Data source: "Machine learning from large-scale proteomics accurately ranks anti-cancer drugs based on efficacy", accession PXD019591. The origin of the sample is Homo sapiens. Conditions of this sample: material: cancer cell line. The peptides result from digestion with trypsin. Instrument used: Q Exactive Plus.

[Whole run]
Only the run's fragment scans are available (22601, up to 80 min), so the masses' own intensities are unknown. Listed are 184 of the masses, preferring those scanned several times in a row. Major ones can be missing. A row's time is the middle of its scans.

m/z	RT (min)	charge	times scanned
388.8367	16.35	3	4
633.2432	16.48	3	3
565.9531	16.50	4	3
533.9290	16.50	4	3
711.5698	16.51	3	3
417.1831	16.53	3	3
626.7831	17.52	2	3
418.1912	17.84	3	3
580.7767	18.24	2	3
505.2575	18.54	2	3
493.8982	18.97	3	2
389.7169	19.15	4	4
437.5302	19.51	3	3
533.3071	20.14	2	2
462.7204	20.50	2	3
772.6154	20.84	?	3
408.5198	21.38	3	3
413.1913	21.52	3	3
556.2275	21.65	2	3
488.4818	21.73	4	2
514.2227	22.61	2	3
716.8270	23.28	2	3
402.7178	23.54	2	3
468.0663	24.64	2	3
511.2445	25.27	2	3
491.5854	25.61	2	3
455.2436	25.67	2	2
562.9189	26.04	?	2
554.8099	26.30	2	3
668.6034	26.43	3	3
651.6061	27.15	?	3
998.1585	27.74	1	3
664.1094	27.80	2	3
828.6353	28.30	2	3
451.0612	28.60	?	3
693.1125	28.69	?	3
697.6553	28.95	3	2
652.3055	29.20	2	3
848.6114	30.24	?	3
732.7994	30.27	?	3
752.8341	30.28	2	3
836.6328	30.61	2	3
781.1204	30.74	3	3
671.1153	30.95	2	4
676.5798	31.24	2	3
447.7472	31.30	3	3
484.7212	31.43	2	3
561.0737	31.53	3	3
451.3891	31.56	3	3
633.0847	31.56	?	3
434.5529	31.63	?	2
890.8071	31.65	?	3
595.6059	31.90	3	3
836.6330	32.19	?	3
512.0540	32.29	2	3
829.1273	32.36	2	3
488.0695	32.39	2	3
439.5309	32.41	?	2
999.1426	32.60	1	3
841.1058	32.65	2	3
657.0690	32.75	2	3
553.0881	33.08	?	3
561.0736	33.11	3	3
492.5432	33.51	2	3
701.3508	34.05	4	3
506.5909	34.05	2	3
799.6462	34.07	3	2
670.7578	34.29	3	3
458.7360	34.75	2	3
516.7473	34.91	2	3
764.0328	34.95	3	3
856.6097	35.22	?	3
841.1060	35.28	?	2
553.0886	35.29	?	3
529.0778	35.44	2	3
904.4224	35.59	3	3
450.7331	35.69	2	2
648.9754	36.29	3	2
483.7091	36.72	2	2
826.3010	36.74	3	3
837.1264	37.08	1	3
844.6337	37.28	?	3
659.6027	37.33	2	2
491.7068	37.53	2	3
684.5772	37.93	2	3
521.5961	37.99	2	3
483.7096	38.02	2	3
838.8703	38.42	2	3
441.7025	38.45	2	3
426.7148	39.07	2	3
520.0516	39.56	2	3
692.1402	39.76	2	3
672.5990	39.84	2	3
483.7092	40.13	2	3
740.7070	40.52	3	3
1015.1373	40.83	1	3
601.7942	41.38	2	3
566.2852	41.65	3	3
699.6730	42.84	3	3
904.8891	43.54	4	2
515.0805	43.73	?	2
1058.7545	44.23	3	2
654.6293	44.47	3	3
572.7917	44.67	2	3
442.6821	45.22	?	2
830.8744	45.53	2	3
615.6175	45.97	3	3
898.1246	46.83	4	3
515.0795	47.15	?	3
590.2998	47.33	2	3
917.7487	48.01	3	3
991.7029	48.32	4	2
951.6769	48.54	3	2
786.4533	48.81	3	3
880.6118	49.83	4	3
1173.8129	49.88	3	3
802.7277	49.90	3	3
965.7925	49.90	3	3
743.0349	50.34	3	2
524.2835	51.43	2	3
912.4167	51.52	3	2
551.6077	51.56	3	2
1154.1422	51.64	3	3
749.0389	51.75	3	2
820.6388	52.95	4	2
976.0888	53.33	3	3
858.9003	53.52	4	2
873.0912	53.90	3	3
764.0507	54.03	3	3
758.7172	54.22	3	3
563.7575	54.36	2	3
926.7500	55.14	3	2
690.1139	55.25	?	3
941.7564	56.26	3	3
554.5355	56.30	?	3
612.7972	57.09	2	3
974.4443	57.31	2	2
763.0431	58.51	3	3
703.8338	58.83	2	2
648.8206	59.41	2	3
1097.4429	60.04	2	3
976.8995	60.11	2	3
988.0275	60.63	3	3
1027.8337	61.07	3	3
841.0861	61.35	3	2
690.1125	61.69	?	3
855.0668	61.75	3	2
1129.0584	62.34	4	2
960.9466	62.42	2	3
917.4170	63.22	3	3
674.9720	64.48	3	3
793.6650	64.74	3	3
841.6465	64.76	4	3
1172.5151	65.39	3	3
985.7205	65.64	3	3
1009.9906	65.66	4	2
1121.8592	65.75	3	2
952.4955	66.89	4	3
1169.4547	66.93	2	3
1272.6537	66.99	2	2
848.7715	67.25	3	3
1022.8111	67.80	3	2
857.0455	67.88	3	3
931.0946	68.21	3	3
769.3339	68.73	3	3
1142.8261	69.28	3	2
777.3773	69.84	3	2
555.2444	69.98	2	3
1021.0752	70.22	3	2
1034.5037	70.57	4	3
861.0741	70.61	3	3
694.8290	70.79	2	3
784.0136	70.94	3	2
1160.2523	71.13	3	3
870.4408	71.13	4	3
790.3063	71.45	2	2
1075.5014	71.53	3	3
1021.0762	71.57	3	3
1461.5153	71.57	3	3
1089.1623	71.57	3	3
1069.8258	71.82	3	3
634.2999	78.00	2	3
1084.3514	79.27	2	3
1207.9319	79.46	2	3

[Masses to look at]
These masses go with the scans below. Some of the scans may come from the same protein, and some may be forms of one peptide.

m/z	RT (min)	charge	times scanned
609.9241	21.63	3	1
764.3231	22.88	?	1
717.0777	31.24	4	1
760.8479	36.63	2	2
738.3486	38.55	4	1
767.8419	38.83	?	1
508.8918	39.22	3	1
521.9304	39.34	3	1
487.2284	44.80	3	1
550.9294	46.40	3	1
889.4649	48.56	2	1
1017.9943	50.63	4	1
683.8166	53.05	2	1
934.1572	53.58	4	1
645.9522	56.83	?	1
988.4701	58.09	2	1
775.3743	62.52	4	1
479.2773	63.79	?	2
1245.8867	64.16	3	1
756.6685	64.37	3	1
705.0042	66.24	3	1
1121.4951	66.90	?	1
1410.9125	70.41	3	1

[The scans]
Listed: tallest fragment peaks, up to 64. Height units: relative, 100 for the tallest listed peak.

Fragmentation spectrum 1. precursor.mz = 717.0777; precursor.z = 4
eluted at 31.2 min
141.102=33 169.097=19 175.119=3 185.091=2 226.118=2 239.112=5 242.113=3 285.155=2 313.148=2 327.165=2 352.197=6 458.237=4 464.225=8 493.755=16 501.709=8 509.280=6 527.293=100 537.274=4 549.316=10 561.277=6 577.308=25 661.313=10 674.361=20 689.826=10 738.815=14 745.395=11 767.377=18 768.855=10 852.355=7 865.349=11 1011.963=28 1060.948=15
ID: APPQTHLPSGASSGTGSASATHGGGS[Phospho]PPGTR
Probability correct: 90%
Assigned peaks:
a_2	141.102
b_2	169.097
y_1	175.119
PS internal	185.091
PQ internal	226.118
TH internal	239.112
PSG internal	242.113
PSGA internal	313.148
PQT internal	327.165
THL internal	352.197
PQTH internal	464.225
b_10^2+	493.755
y_10^2+	501.709
y_5-H2O	509.280
y_5	527.293
PPQTH internal	561.277
PQTHL internal	577.308
y_15-H3PO4^2+	661.313
PPQTHL internal	674.361
y_16-H3PO4^2+	689.826
y_16^2+	738.815
b_7	745.395
y_18-H3PO4^2+	768.855
y_19-H2O^2+	852.355
y_9	865.349
y_24-H3PO4^2+	1011.963
y_24^2+	1060.948

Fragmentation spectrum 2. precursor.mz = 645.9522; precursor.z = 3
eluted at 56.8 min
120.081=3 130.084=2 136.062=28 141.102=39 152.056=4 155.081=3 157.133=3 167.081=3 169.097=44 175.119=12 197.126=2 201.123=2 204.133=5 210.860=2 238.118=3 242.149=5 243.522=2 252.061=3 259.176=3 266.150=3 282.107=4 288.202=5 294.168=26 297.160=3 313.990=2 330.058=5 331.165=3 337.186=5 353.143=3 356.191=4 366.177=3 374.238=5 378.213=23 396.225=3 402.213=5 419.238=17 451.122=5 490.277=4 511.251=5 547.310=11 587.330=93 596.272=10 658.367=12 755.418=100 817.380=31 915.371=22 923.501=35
ID: S[Phospho]PDAVAS[Phospho]PGAPAPAPAPFR
Probability correct: 99%
Assigned peaks:
imm. F	120.081
AP-CO internal	141.102
PG internal	155.081
b_2-H3PO4	167.081
AP internal	169.097
y_1	175.119
AVA internal	242.149
PAP internal	266.150
b_3-H3PO4	282.107
y_5^2+	294.168
APAP internal	337.186
b_4-H3PO4	353.143
y_7^2+	378.213
y_3-NH3	402.213
y_3	419.238
b_4	451.122
y_4	490.277
y_5	587.330
y_6	658.367
y_7	755.418
y_9	923.501

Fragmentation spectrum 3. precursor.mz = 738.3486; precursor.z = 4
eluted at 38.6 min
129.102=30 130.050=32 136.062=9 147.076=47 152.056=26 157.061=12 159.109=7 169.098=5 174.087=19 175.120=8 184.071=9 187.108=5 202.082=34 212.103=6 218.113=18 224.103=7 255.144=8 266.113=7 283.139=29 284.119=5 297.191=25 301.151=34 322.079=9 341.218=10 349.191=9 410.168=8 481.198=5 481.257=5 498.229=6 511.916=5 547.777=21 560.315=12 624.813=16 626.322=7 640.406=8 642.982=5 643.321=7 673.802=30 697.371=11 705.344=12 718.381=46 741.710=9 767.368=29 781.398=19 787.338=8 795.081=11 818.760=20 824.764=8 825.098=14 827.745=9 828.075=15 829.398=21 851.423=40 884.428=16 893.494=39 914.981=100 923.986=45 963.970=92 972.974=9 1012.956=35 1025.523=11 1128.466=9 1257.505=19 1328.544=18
ID: NSVAGSNPAKPGLGS[Phospho]PGRYS[Phospho]PVHGSQLR
Probability correct: 80%
Other contenders: NSVAGS[Phospho]NPAKPGLGSPGRYS[Phospho]PVHGSQLR (confidence 10%)
Assigned peaks for the first candidate:
a_2	174.087
y_1	175.120
b_2-H2O	184.071
b_2	202.082
b_3-H2O	283.139
PAK internal	297.191
b_3	301.151
GS[Phospho]P internal	322.079
y_6^2+	349.191
b_6-H2O	498.229
y_13^3+	511.916
y_5	560.315
y_6	697.371
y_13-H3PO4^2+	718.381
y_13^2+	767.368
y_8	893.494
y_18-H3PO4^2+	963.970
y_18^2+	1012.956

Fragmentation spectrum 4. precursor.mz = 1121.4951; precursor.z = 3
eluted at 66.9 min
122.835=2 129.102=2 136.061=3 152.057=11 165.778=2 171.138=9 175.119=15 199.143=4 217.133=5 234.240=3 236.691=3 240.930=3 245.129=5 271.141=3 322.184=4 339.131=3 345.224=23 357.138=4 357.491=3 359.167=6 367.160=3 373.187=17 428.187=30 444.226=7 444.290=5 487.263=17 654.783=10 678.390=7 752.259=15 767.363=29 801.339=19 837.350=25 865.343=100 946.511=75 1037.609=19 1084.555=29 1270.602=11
ID: RSDS[Phospho]PEIPFQAAAGPSDGLDASS[Phospho]PGNSFVGLR
Probability correct: 70%
Other contenders: RSDS[Phospho]PEIPFQAAAGPSDGLDAS[Phospho]SPGNSFVGLR (confidence 10%); something else (confidence 20%)
Assigned peaks for the first candidate:
y_1	175.119
PF-CO internal	217.133
PF internal	245.129
QAA internal	271.141
y_3	345.224
GPSD internal	357.138
b_3	359.167
PFQ internal	373.187
b_4-H3PO4	428.187
PFQA internal	444.226
y_4	444.290
b_11^2+	654.783
y_6	678.390
b_6	752.259
b_7-H3PO4	767.363
a_7	837.350
b_7	865.343
y_9	946.511

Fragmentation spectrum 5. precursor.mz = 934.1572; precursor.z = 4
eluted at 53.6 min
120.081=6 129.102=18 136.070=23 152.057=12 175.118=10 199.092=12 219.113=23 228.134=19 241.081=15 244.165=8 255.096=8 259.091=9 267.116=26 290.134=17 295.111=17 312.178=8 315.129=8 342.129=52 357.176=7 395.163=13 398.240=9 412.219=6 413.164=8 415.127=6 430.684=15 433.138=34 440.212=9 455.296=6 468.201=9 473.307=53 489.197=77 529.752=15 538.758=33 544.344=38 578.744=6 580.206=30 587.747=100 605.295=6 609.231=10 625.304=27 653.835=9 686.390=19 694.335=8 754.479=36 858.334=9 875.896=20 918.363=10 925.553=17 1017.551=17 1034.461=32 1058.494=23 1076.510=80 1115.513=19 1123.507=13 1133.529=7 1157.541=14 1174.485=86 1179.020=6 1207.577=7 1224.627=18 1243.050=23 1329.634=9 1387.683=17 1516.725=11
ID: YMAENPTAGVVQEEEEDNLEYDS[Phospho]DGNPIAPTKK
Probability correct: 90%
Assigned peaks:
y_1-H2O	129.102
AGV internal	228.134
a_2	267.116
b_2	295.111
AEN internal	315.129
VQE internal	357.176
APTK internal	398.240
y_4-H2O	455.296
y_4	473.307
y_5	544.344
b_5	609.231
y_13-H3PO4^2+	694.335
y_7	754.479
b_9-NH3	918.363
y_9	925.553
b_10	1034.461
b_11-H2O	1115.513
y_30^3+	1123.507
b_11	1133.529
y_11	1207.577
y_12-H3PO4	1224.627
y_13-H3PO4	1387.683
y_14-H3PO4	1516.725

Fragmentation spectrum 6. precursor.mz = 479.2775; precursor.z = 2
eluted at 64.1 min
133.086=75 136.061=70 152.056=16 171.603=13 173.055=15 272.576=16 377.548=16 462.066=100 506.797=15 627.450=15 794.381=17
ID: no reliable match

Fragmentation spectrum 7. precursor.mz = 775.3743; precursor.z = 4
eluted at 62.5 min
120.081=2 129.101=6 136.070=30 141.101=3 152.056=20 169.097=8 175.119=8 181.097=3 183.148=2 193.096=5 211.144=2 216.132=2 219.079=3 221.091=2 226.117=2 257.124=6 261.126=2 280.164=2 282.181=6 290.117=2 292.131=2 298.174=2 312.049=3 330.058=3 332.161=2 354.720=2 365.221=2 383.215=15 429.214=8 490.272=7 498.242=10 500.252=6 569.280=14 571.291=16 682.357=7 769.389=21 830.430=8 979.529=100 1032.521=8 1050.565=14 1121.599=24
ID: SKS[Phospho]LS[Phospho]PSLLGYQQPALM[Oxidation]AAPLSLADAHR
Probability correct: 30%
Other contenders: SKSLS[Phospho]PS[Phospho]LLGYQQPALM[Oxidation]AAPLSLADAHR (confidence 30%); SKS[Phospho]LSPS[Phospho]LLGYQQPALM[Oxidation]AAPLSLADAHR (confidence 10%); S[Phospho]KSLS[Phospho]PSLLGYQQPALM[Oxidation]AAPLSLADAHR (confidence 5%); something else (confidence 25%)
Assigned peaks for the first candidate:
PA-CO internal	141.101
PA internal	169.097
y_1	175.119
PL-CO internal	183.148
GY-CO internal	193.096
PL internal	211.144
b_2	216.132
M[Oxidation]A internal	219.079
GY internal	221.091
QP internal	226.117
QQ internal	257.124
LM[Oxidation] internal	261.126
PSL-H2O internal	280.164
PAL internal	282.181
M[Oxidation]AA internal	290.117
PSL internal	298.174
ALM[Oxidation] internal	332.161
y_3	383.215
PALM[Oxidation] internal	429.214
y_9^2+	490.272
y_4	498.242
PALM[Oxidation]A internal	500.252
y_5	569.280
PALM[Oxidation]AA internal	571.291
y_6	682.357
y_7	769.389
y_16-H2O^2+	830.430
y_9	979.529
b_10-H3PO4	1032.521
y_10	1050.565
y_11	1121.599

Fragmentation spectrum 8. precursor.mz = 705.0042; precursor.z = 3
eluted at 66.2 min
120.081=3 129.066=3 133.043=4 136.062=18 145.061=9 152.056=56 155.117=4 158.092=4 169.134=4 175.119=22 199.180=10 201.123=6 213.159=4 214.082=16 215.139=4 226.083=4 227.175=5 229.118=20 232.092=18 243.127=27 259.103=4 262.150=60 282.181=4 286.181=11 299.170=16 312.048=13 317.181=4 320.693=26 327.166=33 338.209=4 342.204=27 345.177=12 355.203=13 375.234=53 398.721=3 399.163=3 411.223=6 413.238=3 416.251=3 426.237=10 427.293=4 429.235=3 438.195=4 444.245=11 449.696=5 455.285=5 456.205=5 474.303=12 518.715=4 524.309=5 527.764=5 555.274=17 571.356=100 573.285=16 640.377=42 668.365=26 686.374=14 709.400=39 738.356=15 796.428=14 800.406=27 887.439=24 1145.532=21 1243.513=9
ID: SGSIVELIAGGGSSC[Carbamidomethyl]S[Phospho]PVLSR
Probability correct: 99%
Assigned peaks:
AG internal	129.066
imm. C(cam)	133.043
b_2	145.061
y_1-NH3	158.092
y_1	175.119
LI-CO internal	199.180
SI internal	201.123
IV internal	213.159
b_3-H2O	214.082
LI internal	227.175
VE internal	229.118
b_3	232.092
GGGS internal	259.103
y_2	262.150
y_5^2+	286.181
IAGG internal	299.170
a_4	317.181
y_6-H3PO4^2+	320.693
b_4-H2O	327.166
IVE internal	342.204
b_4	345.177
y_3	375.234
a_5	416.251
b_5-H2O	426.237
SIVE internal	429.235
b_5	444.245
y_7^2+	449.696
IVEL internal	455.285
y_4	474.303
b_6-H2O	555.274
y_5	571.356
b_6	573.285
y_6-H3PO4	640.377
b_7-H2O	668.365
b_7	686.374
y_6	738.356
y_7-H3PO4	800.406
y_8-H3PO4	887.439
y_12-H3PO4	1145.532
y_12	1243.513

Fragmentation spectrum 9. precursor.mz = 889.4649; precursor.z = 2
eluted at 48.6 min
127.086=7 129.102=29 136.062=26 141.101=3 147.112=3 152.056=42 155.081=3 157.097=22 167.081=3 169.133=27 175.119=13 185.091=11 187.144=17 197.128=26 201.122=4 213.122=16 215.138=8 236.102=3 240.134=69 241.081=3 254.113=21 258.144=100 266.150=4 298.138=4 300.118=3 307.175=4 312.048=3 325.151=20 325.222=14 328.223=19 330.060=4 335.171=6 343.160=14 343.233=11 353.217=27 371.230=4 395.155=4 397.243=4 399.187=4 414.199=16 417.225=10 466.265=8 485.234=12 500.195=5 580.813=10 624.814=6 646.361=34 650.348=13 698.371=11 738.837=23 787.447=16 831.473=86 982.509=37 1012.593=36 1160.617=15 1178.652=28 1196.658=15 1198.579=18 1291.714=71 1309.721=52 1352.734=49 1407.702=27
ID: GVTIPYRPKPSSS[Phospho]PVI
Probability correct: 85%
Other contenders: GVTIPYRPKPSS[Phospho]SPVI (confidence 10%)
Assigned peaks for the first candidate:
a_2	129.102
b_2	157.097
PS-H2O internal	167.081
PV-CO internal	169.133
PS internal	185.091
TI-CO internal	187.144
PV internal	197.128
VT internal	201.122
TI internal	215.138
b_3-H2O	240.134
b_3	258.144
y_3	328.223
a_4	343.233
b_4-H2O	353.217
b_4	371.230
y_4-H3PO4	397.243
PYR internal	417.225
b_7	787.447
b_9	1012.593
y_12-H3PO4	1309.721
b_13-H3PO4	1352.734
y_12	1407.702

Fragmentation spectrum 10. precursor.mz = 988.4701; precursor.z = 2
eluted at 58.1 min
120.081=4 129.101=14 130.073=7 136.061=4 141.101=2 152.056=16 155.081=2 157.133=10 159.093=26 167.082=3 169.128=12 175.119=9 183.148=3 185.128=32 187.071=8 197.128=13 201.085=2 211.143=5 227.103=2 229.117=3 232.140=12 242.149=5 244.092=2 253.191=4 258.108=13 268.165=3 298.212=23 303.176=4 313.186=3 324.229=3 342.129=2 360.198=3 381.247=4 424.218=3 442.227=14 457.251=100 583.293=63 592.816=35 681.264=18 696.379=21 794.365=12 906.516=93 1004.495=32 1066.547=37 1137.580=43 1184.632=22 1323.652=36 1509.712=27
ID: LALAGEGEAC[Carbamidomethyl]PLLGS[Phospho]PGAGR
Probability correct: 99%
Assigned peaks:
PG internal	155.081
a_2	157.133
y_1	175.119
PL-CO internal	183.148
b_2	185.128
GE internal	187.071
EA internal	201.085
PL internal	211.143
y_2	232.140
LAG internal	242.149
GEG internal	244.092
AGE internal	258.108
b_3	298.212
y_3	303.176
ALAG internal	313.186
PLL internal	324.229
y_4	360.198
PLLG internal	381.247
y_5	457.251
y_7-H3PO4	583.293
y_7	681.264
y_8-H3PO4	696.379
y_10-H3PO4	906.516
y_10	1004.495
y_11-H3PO4	1066.547
y_12-H3PO4	1137.580
y_14-H3PO4	1323.652
y_16-H3PO4	1509.712

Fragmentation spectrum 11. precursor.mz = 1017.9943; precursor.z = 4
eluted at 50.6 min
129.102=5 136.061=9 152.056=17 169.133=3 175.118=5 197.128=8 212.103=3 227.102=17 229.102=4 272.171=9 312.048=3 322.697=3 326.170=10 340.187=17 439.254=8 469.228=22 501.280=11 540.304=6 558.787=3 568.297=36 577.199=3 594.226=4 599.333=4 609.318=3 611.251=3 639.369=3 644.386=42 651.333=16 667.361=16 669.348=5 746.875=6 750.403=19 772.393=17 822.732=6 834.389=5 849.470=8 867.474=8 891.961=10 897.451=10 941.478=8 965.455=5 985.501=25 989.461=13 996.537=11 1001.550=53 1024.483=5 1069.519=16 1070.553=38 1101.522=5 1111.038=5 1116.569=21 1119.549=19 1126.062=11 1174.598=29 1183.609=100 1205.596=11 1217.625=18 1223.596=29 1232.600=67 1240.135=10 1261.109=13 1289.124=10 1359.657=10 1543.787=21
ID: VPEIEVTVEGPNNNNPQTSAVRT[Phospho]PTQTNGSNVPFKPR
Probability correct: 40%
Other contenders: VPEIEVTVEGPNNNNPQTS[Phospho]AVRTPTQTNGSNVPFKPR (confidence 25%); VPEIEVTVEGPNNNNPQTSAVRTPT[Phospho]QTNGSNVPFKPR (confidence 10%); VPEIEVTVEGPNNNNPQT[Phospho]SAVRTPTQTNGSNVPFKPR (confidence 10%); something else (confidence 15%)
Assigned peaks for the first candidate:
a_2	169.133
y_1	175.118
b_2	197.128
PN internal	212.103
PE internal	227.102
y_2	272.171
y_5^2+	322.697
b_3	326.170
PEI internal	340.187
b_4	439.254
PEIE internal	469.228
y_9^2+	501.280
a_5	540.304
b_5	568.297
a_6	639.369
y_5	644.386
b_6	667.361
b_7-H2O	750.403
b_8-H2O	849.470
b_8	867.474
y_9	1001.550
y_20-H3PO4^2+	1070.553
y_20-NH3^2+	1111.038
y_20^2+	1119.549
y_22-NH3^2+	1223.596
y_23-H3PO4^2+	1240.135
y_23^2+	1289.124

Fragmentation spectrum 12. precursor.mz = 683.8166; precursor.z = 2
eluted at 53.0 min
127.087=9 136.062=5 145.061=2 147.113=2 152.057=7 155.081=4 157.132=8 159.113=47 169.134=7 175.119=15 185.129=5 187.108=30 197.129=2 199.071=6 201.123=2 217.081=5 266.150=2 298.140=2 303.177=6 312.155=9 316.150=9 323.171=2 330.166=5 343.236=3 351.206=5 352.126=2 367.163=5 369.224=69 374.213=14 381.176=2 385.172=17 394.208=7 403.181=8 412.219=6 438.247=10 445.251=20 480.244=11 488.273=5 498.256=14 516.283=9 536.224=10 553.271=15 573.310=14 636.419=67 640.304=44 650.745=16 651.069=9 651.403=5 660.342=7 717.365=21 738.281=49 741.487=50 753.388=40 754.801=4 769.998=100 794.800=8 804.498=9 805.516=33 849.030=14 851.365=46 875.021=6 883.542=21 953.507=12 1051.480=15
ID: SVESLLSDS[Phospho]PPR
Probability correct: 99%
Assigned peaks:
a_2	159.113
y_1	175.119
b_2	187.108
ES-H2O internal	199.071
SL internal	201.123
ES internal	217.081
b_3-H2O	298.140
ESL-H2O internal	312.155
b_3	316.150
ESL internal	330.166
y_3	369.224
b_4-H2O	385.172
b_4	403.181
y_4-H3PO4	438.247
b_5-H2O	498.256
y_4	536.224
y_5-H3PO4	553.271
y_11^2+	640.304
y_6	738.281
y_7-H3PO4	753.388
y_7	851.365
y_9-H3PO4	953.507
y_9	1051.480

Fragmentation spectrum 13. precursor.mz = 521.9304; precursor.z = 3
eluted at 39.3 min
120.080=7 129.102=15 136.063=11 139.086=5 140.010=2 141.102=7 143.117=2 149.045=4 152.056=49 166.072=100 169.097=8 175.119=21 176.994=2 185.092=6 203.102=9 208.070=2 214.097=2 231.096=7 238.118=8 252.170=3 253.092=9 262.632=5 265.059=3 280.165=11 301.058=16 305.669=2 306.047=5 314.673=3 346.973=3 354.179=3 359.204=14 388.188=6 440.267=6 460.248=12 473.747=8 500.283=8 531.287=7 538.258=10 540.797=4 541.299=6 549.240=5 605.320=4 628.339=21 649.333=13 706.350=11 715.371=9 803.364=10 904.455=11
ID: TES[Phospho]PIKLSPATPSR
Probability correct: 95%
Assigned peaks:
y_1	175.119
a_2	203.102
b_2	231.096
y_6-H2O^2+	305.669
y_6^2+	314.673
y_3	359.204
y_4	460.248
y_5	531.287
y_6	628.339
y_7	715.371

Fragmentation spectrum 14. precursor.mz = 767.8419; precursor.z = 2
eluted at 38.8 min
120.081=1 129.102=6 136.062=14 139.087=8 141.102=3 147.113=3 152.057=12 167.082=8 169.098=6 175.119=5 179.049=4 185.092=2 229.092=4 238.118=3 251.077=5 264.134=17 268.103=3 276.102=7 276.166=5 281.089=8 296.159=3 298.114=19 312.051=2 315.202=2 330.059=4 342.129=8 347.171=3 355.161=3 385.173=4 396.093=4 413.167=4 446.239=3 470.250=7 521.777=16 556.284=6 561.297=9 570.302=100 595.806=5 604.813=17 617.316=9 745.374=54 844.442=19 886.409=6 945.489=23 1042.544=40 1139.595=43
ID: NNS[Phospho]PPTVGAFGHTR
Probability correct: 99%
Assigned peaks:
imm. F	120.081
y_1	175.119
b_2	229.092
y_2	276.166
PPT internal	296.159
b_3-H3PO4	298.114
b_3	396.093
y_4	470.250
y_10^2+	521.777
y_11-H2O^2+	561.297
y_11^2+	570.302
y_12-H3PO4^2+	604.813
y_5	617.316
y_7	745.374
y_8	844.442
y_9	945.489
y_10	1042.544
y_11	1139.595

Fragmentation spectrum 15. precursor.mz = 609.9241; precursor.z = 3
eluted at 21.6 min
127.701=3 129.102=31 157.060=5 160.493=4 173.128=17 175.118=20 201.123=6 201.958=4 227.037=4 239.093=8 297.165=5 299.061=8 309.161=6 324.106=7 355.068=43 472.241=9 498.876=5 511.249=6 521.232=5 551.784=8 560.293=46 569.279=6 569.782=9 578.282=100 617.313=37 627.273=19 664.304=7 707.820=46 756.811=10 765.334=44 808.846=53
ID: LSDSGDPDKES[Phospho]PGC[Carbamidomethyl]KR
Probability correct: 99%
Assigned peaks:
a_2	173.128
y_1	175.118
b_2	201.123
y_5^2+	309.161
y_8-H3PO4^2+	472.241
y_8^2+	521.232
y_10-H3PO4^2+	578.282
y_5	617.313
y_10^2+	627.273
y_12-H3PO4^2+	664.304
y_13-H3PO4^2+	707.820
y_13^2+	756.811
y_14-H3PO4^2+	765.334
y_15-H3PO4^2+	808.846

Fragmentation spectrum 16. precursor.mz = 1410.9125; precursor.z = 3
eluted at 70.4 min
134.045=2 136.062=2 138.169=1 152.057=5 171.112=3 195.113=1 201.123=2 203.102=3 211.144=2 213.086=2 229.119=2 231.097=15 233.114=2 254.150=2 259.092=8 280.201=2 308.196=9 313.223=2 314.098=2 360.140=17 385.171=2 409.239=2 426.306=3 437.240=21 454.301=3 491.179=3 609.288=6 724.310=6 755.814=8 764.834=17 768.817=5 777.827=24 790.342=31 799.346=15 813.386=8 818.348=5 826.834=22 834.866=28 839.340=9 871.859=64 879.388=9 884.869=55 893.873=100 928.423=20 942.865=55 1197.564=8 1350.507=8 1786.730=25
ID: LGLGIDEDDPTADDTSAAVTEEMPPLEGDDDTS[Phospho]RMEEVD
Probability correct: 40%
Other contenders: LGLGIDEDDPTADDTSAAVTEEMPPLEGDDDT[Phospho]SRMEEVD (confidence 20%); something else (confidence 40%)
Assigned peaks for the first candidate:
y_1	134.045
b_2	171.112
y_2	233.114
PPL internal	308.196
TEE internal	360.140
DPTA internal	385.171
a_5	426.306
PPLE internal	437.240
b_5	454.301
TEEM internal	491.179
PPLEGD internal	609.288
y_16-H3PO4^2+	893.873
b_9	928.423
y_16^2+	942.865
b_12	1197.564
y_12-H3PO4	1350.507
y_16-H3PO4	1786.730

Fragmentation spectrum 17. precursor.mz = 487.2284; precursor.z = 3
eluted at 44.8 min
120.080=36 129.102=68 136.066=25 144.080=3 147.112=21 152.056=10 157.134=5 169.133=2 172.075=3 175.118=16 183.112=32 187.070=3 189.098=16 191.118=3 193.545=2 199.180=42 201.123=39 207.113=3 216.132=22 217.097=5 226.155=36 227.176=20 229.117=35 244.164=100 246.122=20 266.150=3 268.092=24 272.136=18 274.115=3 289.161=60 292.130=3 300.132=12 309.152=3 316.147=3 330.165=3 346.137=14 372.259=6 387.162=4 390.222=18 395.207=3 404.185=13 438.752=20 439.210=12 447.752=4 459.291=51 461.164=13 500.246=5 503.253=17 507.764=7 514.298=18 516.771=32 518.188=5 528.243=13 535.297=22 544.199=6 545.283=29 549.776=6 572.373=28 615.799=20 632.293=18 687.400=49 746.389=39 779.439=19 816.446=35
ID: LDTS[Phospho]FEDLSKPK
Probability correct: 98%
Assigned peaks:
imm. F	120.080
y_1-H2O	129.102
y_1	147.112
a_2	201.123
y_2-H2O	226.155
b_2	229.117
y_2	244.164
DLS internal	316.147
b_3	330.165
y_3	372.259
y_4	459.291
y_9-H3PO4^2+	516.771
y_5	572.373
y_6	687.400
y_7	816.446

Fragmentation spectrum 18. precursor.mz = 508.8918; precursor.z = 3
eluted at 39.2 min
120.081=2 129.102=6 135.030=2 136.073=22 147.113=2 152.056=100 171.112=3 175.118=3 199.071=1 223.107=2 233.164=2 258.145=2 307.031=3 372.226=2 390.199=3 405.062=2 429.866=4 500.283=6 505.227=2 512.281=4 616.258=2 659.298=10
ID: KFLESYAT[Phospho]DNEK
Probability correct: 35%
Other contenders: KFLES[Phospho]YATDNEK (confidence 35%); KFLESY[Phospho]ATDNEK (confidence 20%)
Assigned peaks for the first candidate:
imm. F	120.081
y_1-H2O	129.102
imm. Y	136.073
y_1	147.113
y_2-H2O	258.145
b_3-NH3	372.226
y_3	390.199
b_4-H2O	500.283
y_4	505.227
b_10-H2O^2+	616.258
y_6-H3PO4	659.298

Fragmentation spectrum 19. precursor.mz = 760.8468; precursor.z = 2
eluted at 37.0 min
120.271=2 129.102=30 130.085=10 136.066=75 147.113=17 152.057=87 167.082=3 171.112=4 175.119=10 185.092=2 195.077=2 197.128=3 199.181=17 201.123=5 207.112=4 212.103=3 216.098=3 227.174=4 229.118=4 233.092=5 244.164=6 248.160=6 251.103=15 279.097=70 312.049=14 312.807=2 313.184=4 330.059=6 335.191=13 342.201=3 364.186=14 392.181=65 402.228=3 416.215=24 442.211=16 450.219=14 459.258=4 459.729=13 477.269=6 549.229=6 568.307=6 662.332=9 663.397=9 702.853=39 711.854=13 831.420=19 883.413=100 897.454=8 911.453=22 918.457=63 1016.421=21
ID: YDIISS[Phospho]PSKDSTK
Probability correct: 85%
Other contenders: YDIISSPS[Phospho]KDSTK (confidence 10%)
Assigned peaks for the first candidate:
y_1-H2O	129.102
y_1-NH3	130.085
y_1	147.113
PS-H2O internal	167.082
PS internal	185.092
II-CO internal	199.181
IS internal	201.123
II internal	227.174
DI internal	229.118
y_2	248.160
a_2	251.103
b_2	279.097
PSK internal	313.184
y_3	335.191
DII internal	342.201
a_3	364.186
b_3	392.181
y_8-H3PO4^2+	416.215
y_4	450.219
y_9-H3PO4^2+	459.729
precursor-H3PO4^2+	711.854
y_8-H3PO4	831.420
y_9-H3PO4	918.457
y_9	1016.421

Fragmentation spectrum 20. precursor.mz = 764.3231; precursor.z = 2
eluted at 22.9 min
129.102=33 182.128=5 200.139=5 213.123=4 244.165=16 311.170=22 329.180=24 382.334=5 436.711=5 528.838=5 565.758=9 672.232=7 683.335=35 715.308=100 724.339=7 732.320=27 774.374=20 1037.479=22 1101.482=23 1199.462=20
ID: KAEPSEVDM[Oxidation]NS[Phospho]PK
Probability correct: 85%
Other contenders: KAEPS[Phospho]EVDM[Oxidation]NSPK (confidence 5%)
Assigned peaks for the first candidate:
y_1-H2O	129.102
b_2-H2O	182.128
b_2	200.139
y_2	244.165
b_3-H2O	311.170
b_3	329.180
precursor-CH4SO^2+	732.320
y_10-H3PO4	1101.482
y_10	1199.462

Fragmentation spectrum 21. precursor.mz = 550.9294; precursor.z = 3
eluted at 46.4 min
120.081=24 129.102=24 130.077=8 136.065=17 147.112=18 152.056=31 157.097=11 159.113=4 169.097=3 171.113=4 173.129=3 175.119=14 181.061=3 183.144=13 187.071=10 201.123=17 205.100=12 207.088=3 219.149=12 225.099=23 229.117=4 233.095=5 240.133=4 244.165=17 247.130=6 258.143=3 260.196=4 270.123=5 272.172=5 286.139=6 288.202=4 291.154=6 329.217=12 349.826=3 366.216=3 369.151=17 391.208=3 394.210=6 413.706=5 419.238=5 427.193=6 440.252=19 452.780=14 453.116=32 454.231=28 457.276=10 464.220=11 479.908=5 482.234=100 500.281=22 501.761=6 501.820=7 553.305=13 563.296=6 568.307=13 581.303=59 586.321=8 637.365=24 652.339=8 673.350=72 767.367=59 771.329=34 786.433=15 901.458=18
ID: HSSGIVADLSEQS[Phospho]LK
Probability correct: 99%
Assigned peaks:
y_1-H2O	129.102
y_1	147.112
GI internal	171.113
LS-CO internal	173.129
AD internal	187.071
LS internal	201.123
b_2-H2O	207.088
b_2	225.099
DL internal	229.117
SGI-H2O internal	240.133
SGI internal	258.143
y_2	260.196
VAD internal	286.139
b_6^2+	291.154
y_3-H3PO4	329.217
b_4	369.151
y_3	427.193
y_4-H3PO4	457.276
b_5-H2O	464.220
b_5	482.234
a_6	553.305
b_6-H2O	563.296
b_6	581.303
y_5-H3PO4	586.321
b_7	652.339
y_6-H3PO4	673.350
b_8	767.367
y_6	771.329
y_7-H3PO4	786.433
y_8-H3PO4	901.458

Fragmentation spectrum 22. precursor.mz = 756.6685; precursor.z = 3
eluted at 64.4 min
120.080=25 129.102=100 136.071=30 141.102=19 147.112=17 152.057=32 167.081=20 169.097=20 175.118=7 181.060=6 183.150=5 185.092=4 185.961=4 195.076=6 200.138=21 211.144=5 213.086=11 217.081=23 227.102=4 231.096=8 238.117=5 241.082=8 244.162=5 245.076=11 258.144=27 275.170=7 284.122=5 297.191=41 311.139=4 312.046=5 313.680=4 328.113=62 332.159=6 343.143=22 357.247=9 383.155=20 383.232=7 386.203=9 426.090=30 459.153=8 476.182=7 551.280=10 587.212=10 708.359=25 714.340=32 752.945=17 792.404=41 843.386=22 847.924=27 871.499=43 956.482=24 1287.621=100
ID: DET[Phospho]MQPAKPSFLEYFEQK
Probability correct: 99%
Assigned peaks:
imm. F	120.080
y_1-H2O	129.102
PA-CO internal	141.102
y_1	147.112
PS-H2O internal	167.081
PA internal	169.097
PS internal	185.092
AK internal	200.138
a_2	217.081
b_2	245.076
y_2-NH3	258.144
y_2	275.170
PAK internal	297.191
YF internal	311.139
b_3-H3PO4	328.113
PSF internal	332.159
y_3-H2O	386.203
b_3	426.090
b_4-H3PO4	459.153
y_4	551.280
b_5-H3PO4	587.212
y_11^2+	708.359
y_5	714.340
y_13^2+	792.404
y_6	843.386
y_14-NH3^2+	847.924
y_10	1287.621

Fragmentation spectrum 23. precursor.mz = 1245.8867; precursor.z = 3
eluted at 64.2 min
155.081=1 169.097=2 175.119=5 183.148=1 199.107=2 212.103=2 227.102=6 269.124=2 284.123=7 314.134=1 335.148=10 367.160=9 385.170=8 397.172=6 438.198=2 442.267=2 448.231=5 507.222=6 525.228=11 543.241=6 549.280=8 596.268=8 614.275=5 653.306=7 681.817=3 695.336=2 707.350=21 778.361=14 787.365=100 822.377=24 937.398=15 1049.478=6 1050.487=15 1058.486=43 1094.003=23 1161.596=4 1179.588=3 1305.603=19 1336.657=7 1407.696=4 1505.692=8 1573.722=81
ID: not identified

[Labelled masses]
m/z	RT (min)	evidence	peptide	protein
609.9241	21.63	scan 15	LSDSGDPDKES[Phospho]PGC[Carbamidomethyl]KR	UNCX
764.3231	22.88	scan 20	KAEPSEVDM[Oxidation]NS[Phospho]PK (site uncertain)	DDX21
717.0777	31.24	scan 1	APPQTHLPSGASSGTGSASATHGGGS[Phospho]PPGTR	BAG6
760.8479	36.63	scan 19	YDIISS[Phospho]PSKDSTK (site uncertain)	NIPBL
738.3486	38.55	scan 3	NSVAGSNPAKPGLGS[Phospho]PGRYS[Phospho]PVHGSQLR (site uncertain)	ANKLE2
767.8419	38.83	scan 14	NNS[Phospho]PPTVGAFGHTR	ANKLE2
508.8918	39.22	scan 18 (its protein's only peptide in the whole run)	KFLESYAT[Phospho]DNEK (site uncertain)	UPF3B (rests on one peptide)
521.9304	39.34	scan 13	TES[Phospho]PIKLSPATPSR	MORC2
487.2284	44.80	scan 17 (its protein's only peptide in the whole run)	LDTS[Phospho]FEDLSKPK	RPP38 (rests on one peptide)
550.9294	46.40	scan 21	HSSGIVADLSEQS[Phospho]LK	PPP1R7
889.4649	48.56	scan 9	GVTIPYRPKPSSS[Phospho]PVI (site uncertain)	PCBP2
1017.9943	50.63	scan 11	VPEIEVTVEGPNNNNPQTSAVRT[Phospho]PTQTNGSNVPFKPR (site uncertain)	GTF2I
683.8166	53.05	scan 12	SVESLLSDS[Phospho]PPR	UNCX
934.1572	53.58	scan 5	YMAENPTAGVVQEEEEDNLEYDS[Phospho]DGNPIAPTKK	DDX42
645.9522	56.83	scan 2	S[Phospho]PDAVAS[Phospho]PGAPAPAPAPFR	UNCX
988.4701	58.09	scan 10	LALAGEGEAC[Carbamidomethyl]PLLGS[Phospho]PGAGR	IL17RA
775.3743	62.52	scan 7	SKS[Phospho]LS[Phospho]PSLLGYQQPALM[Oxidation]AAPLSLADAHR (only a guess)	NFATC2, if the peptide is right
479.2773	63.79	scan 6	unknown	-
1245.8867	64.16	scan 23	unknown	-
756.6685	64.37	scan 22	DET[Phospho]MQPAKPSFLEYFEQK	STK4
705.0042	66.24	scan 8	SGSIVELIAGGGSSC[Carbamidomethyl]S[Phospho]PVLSR	HTT
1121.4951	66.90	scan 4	RSDS[Phospho]PEIPFQAAAGPSDGLDASS[Phospho]PGNSFVGLR (site uncertain)	TP53BP1
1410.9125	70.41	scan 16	LGLGIDEDDPTADDTSAAVTEEMPPLEGDDDTS[Phospho]RMEEVD (only a guess)	HSP90AA1, if the peptide is right

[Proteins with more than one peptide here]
- Scans 2, 12 and 15: 3 peptides of Homeobox protein unc-4 homolog (UNCX, A6NJT0). These scans cover residues 90-105, 333-344 and 443-461 of its 531 residues.
- Scans 3 and 14: 2 peptides of Ankyrin repeat and LEM domain-containing protein 2 (ANKLE2, Q86XL3). These scans cover residues 660-673 and 900-927 of its 938 residues.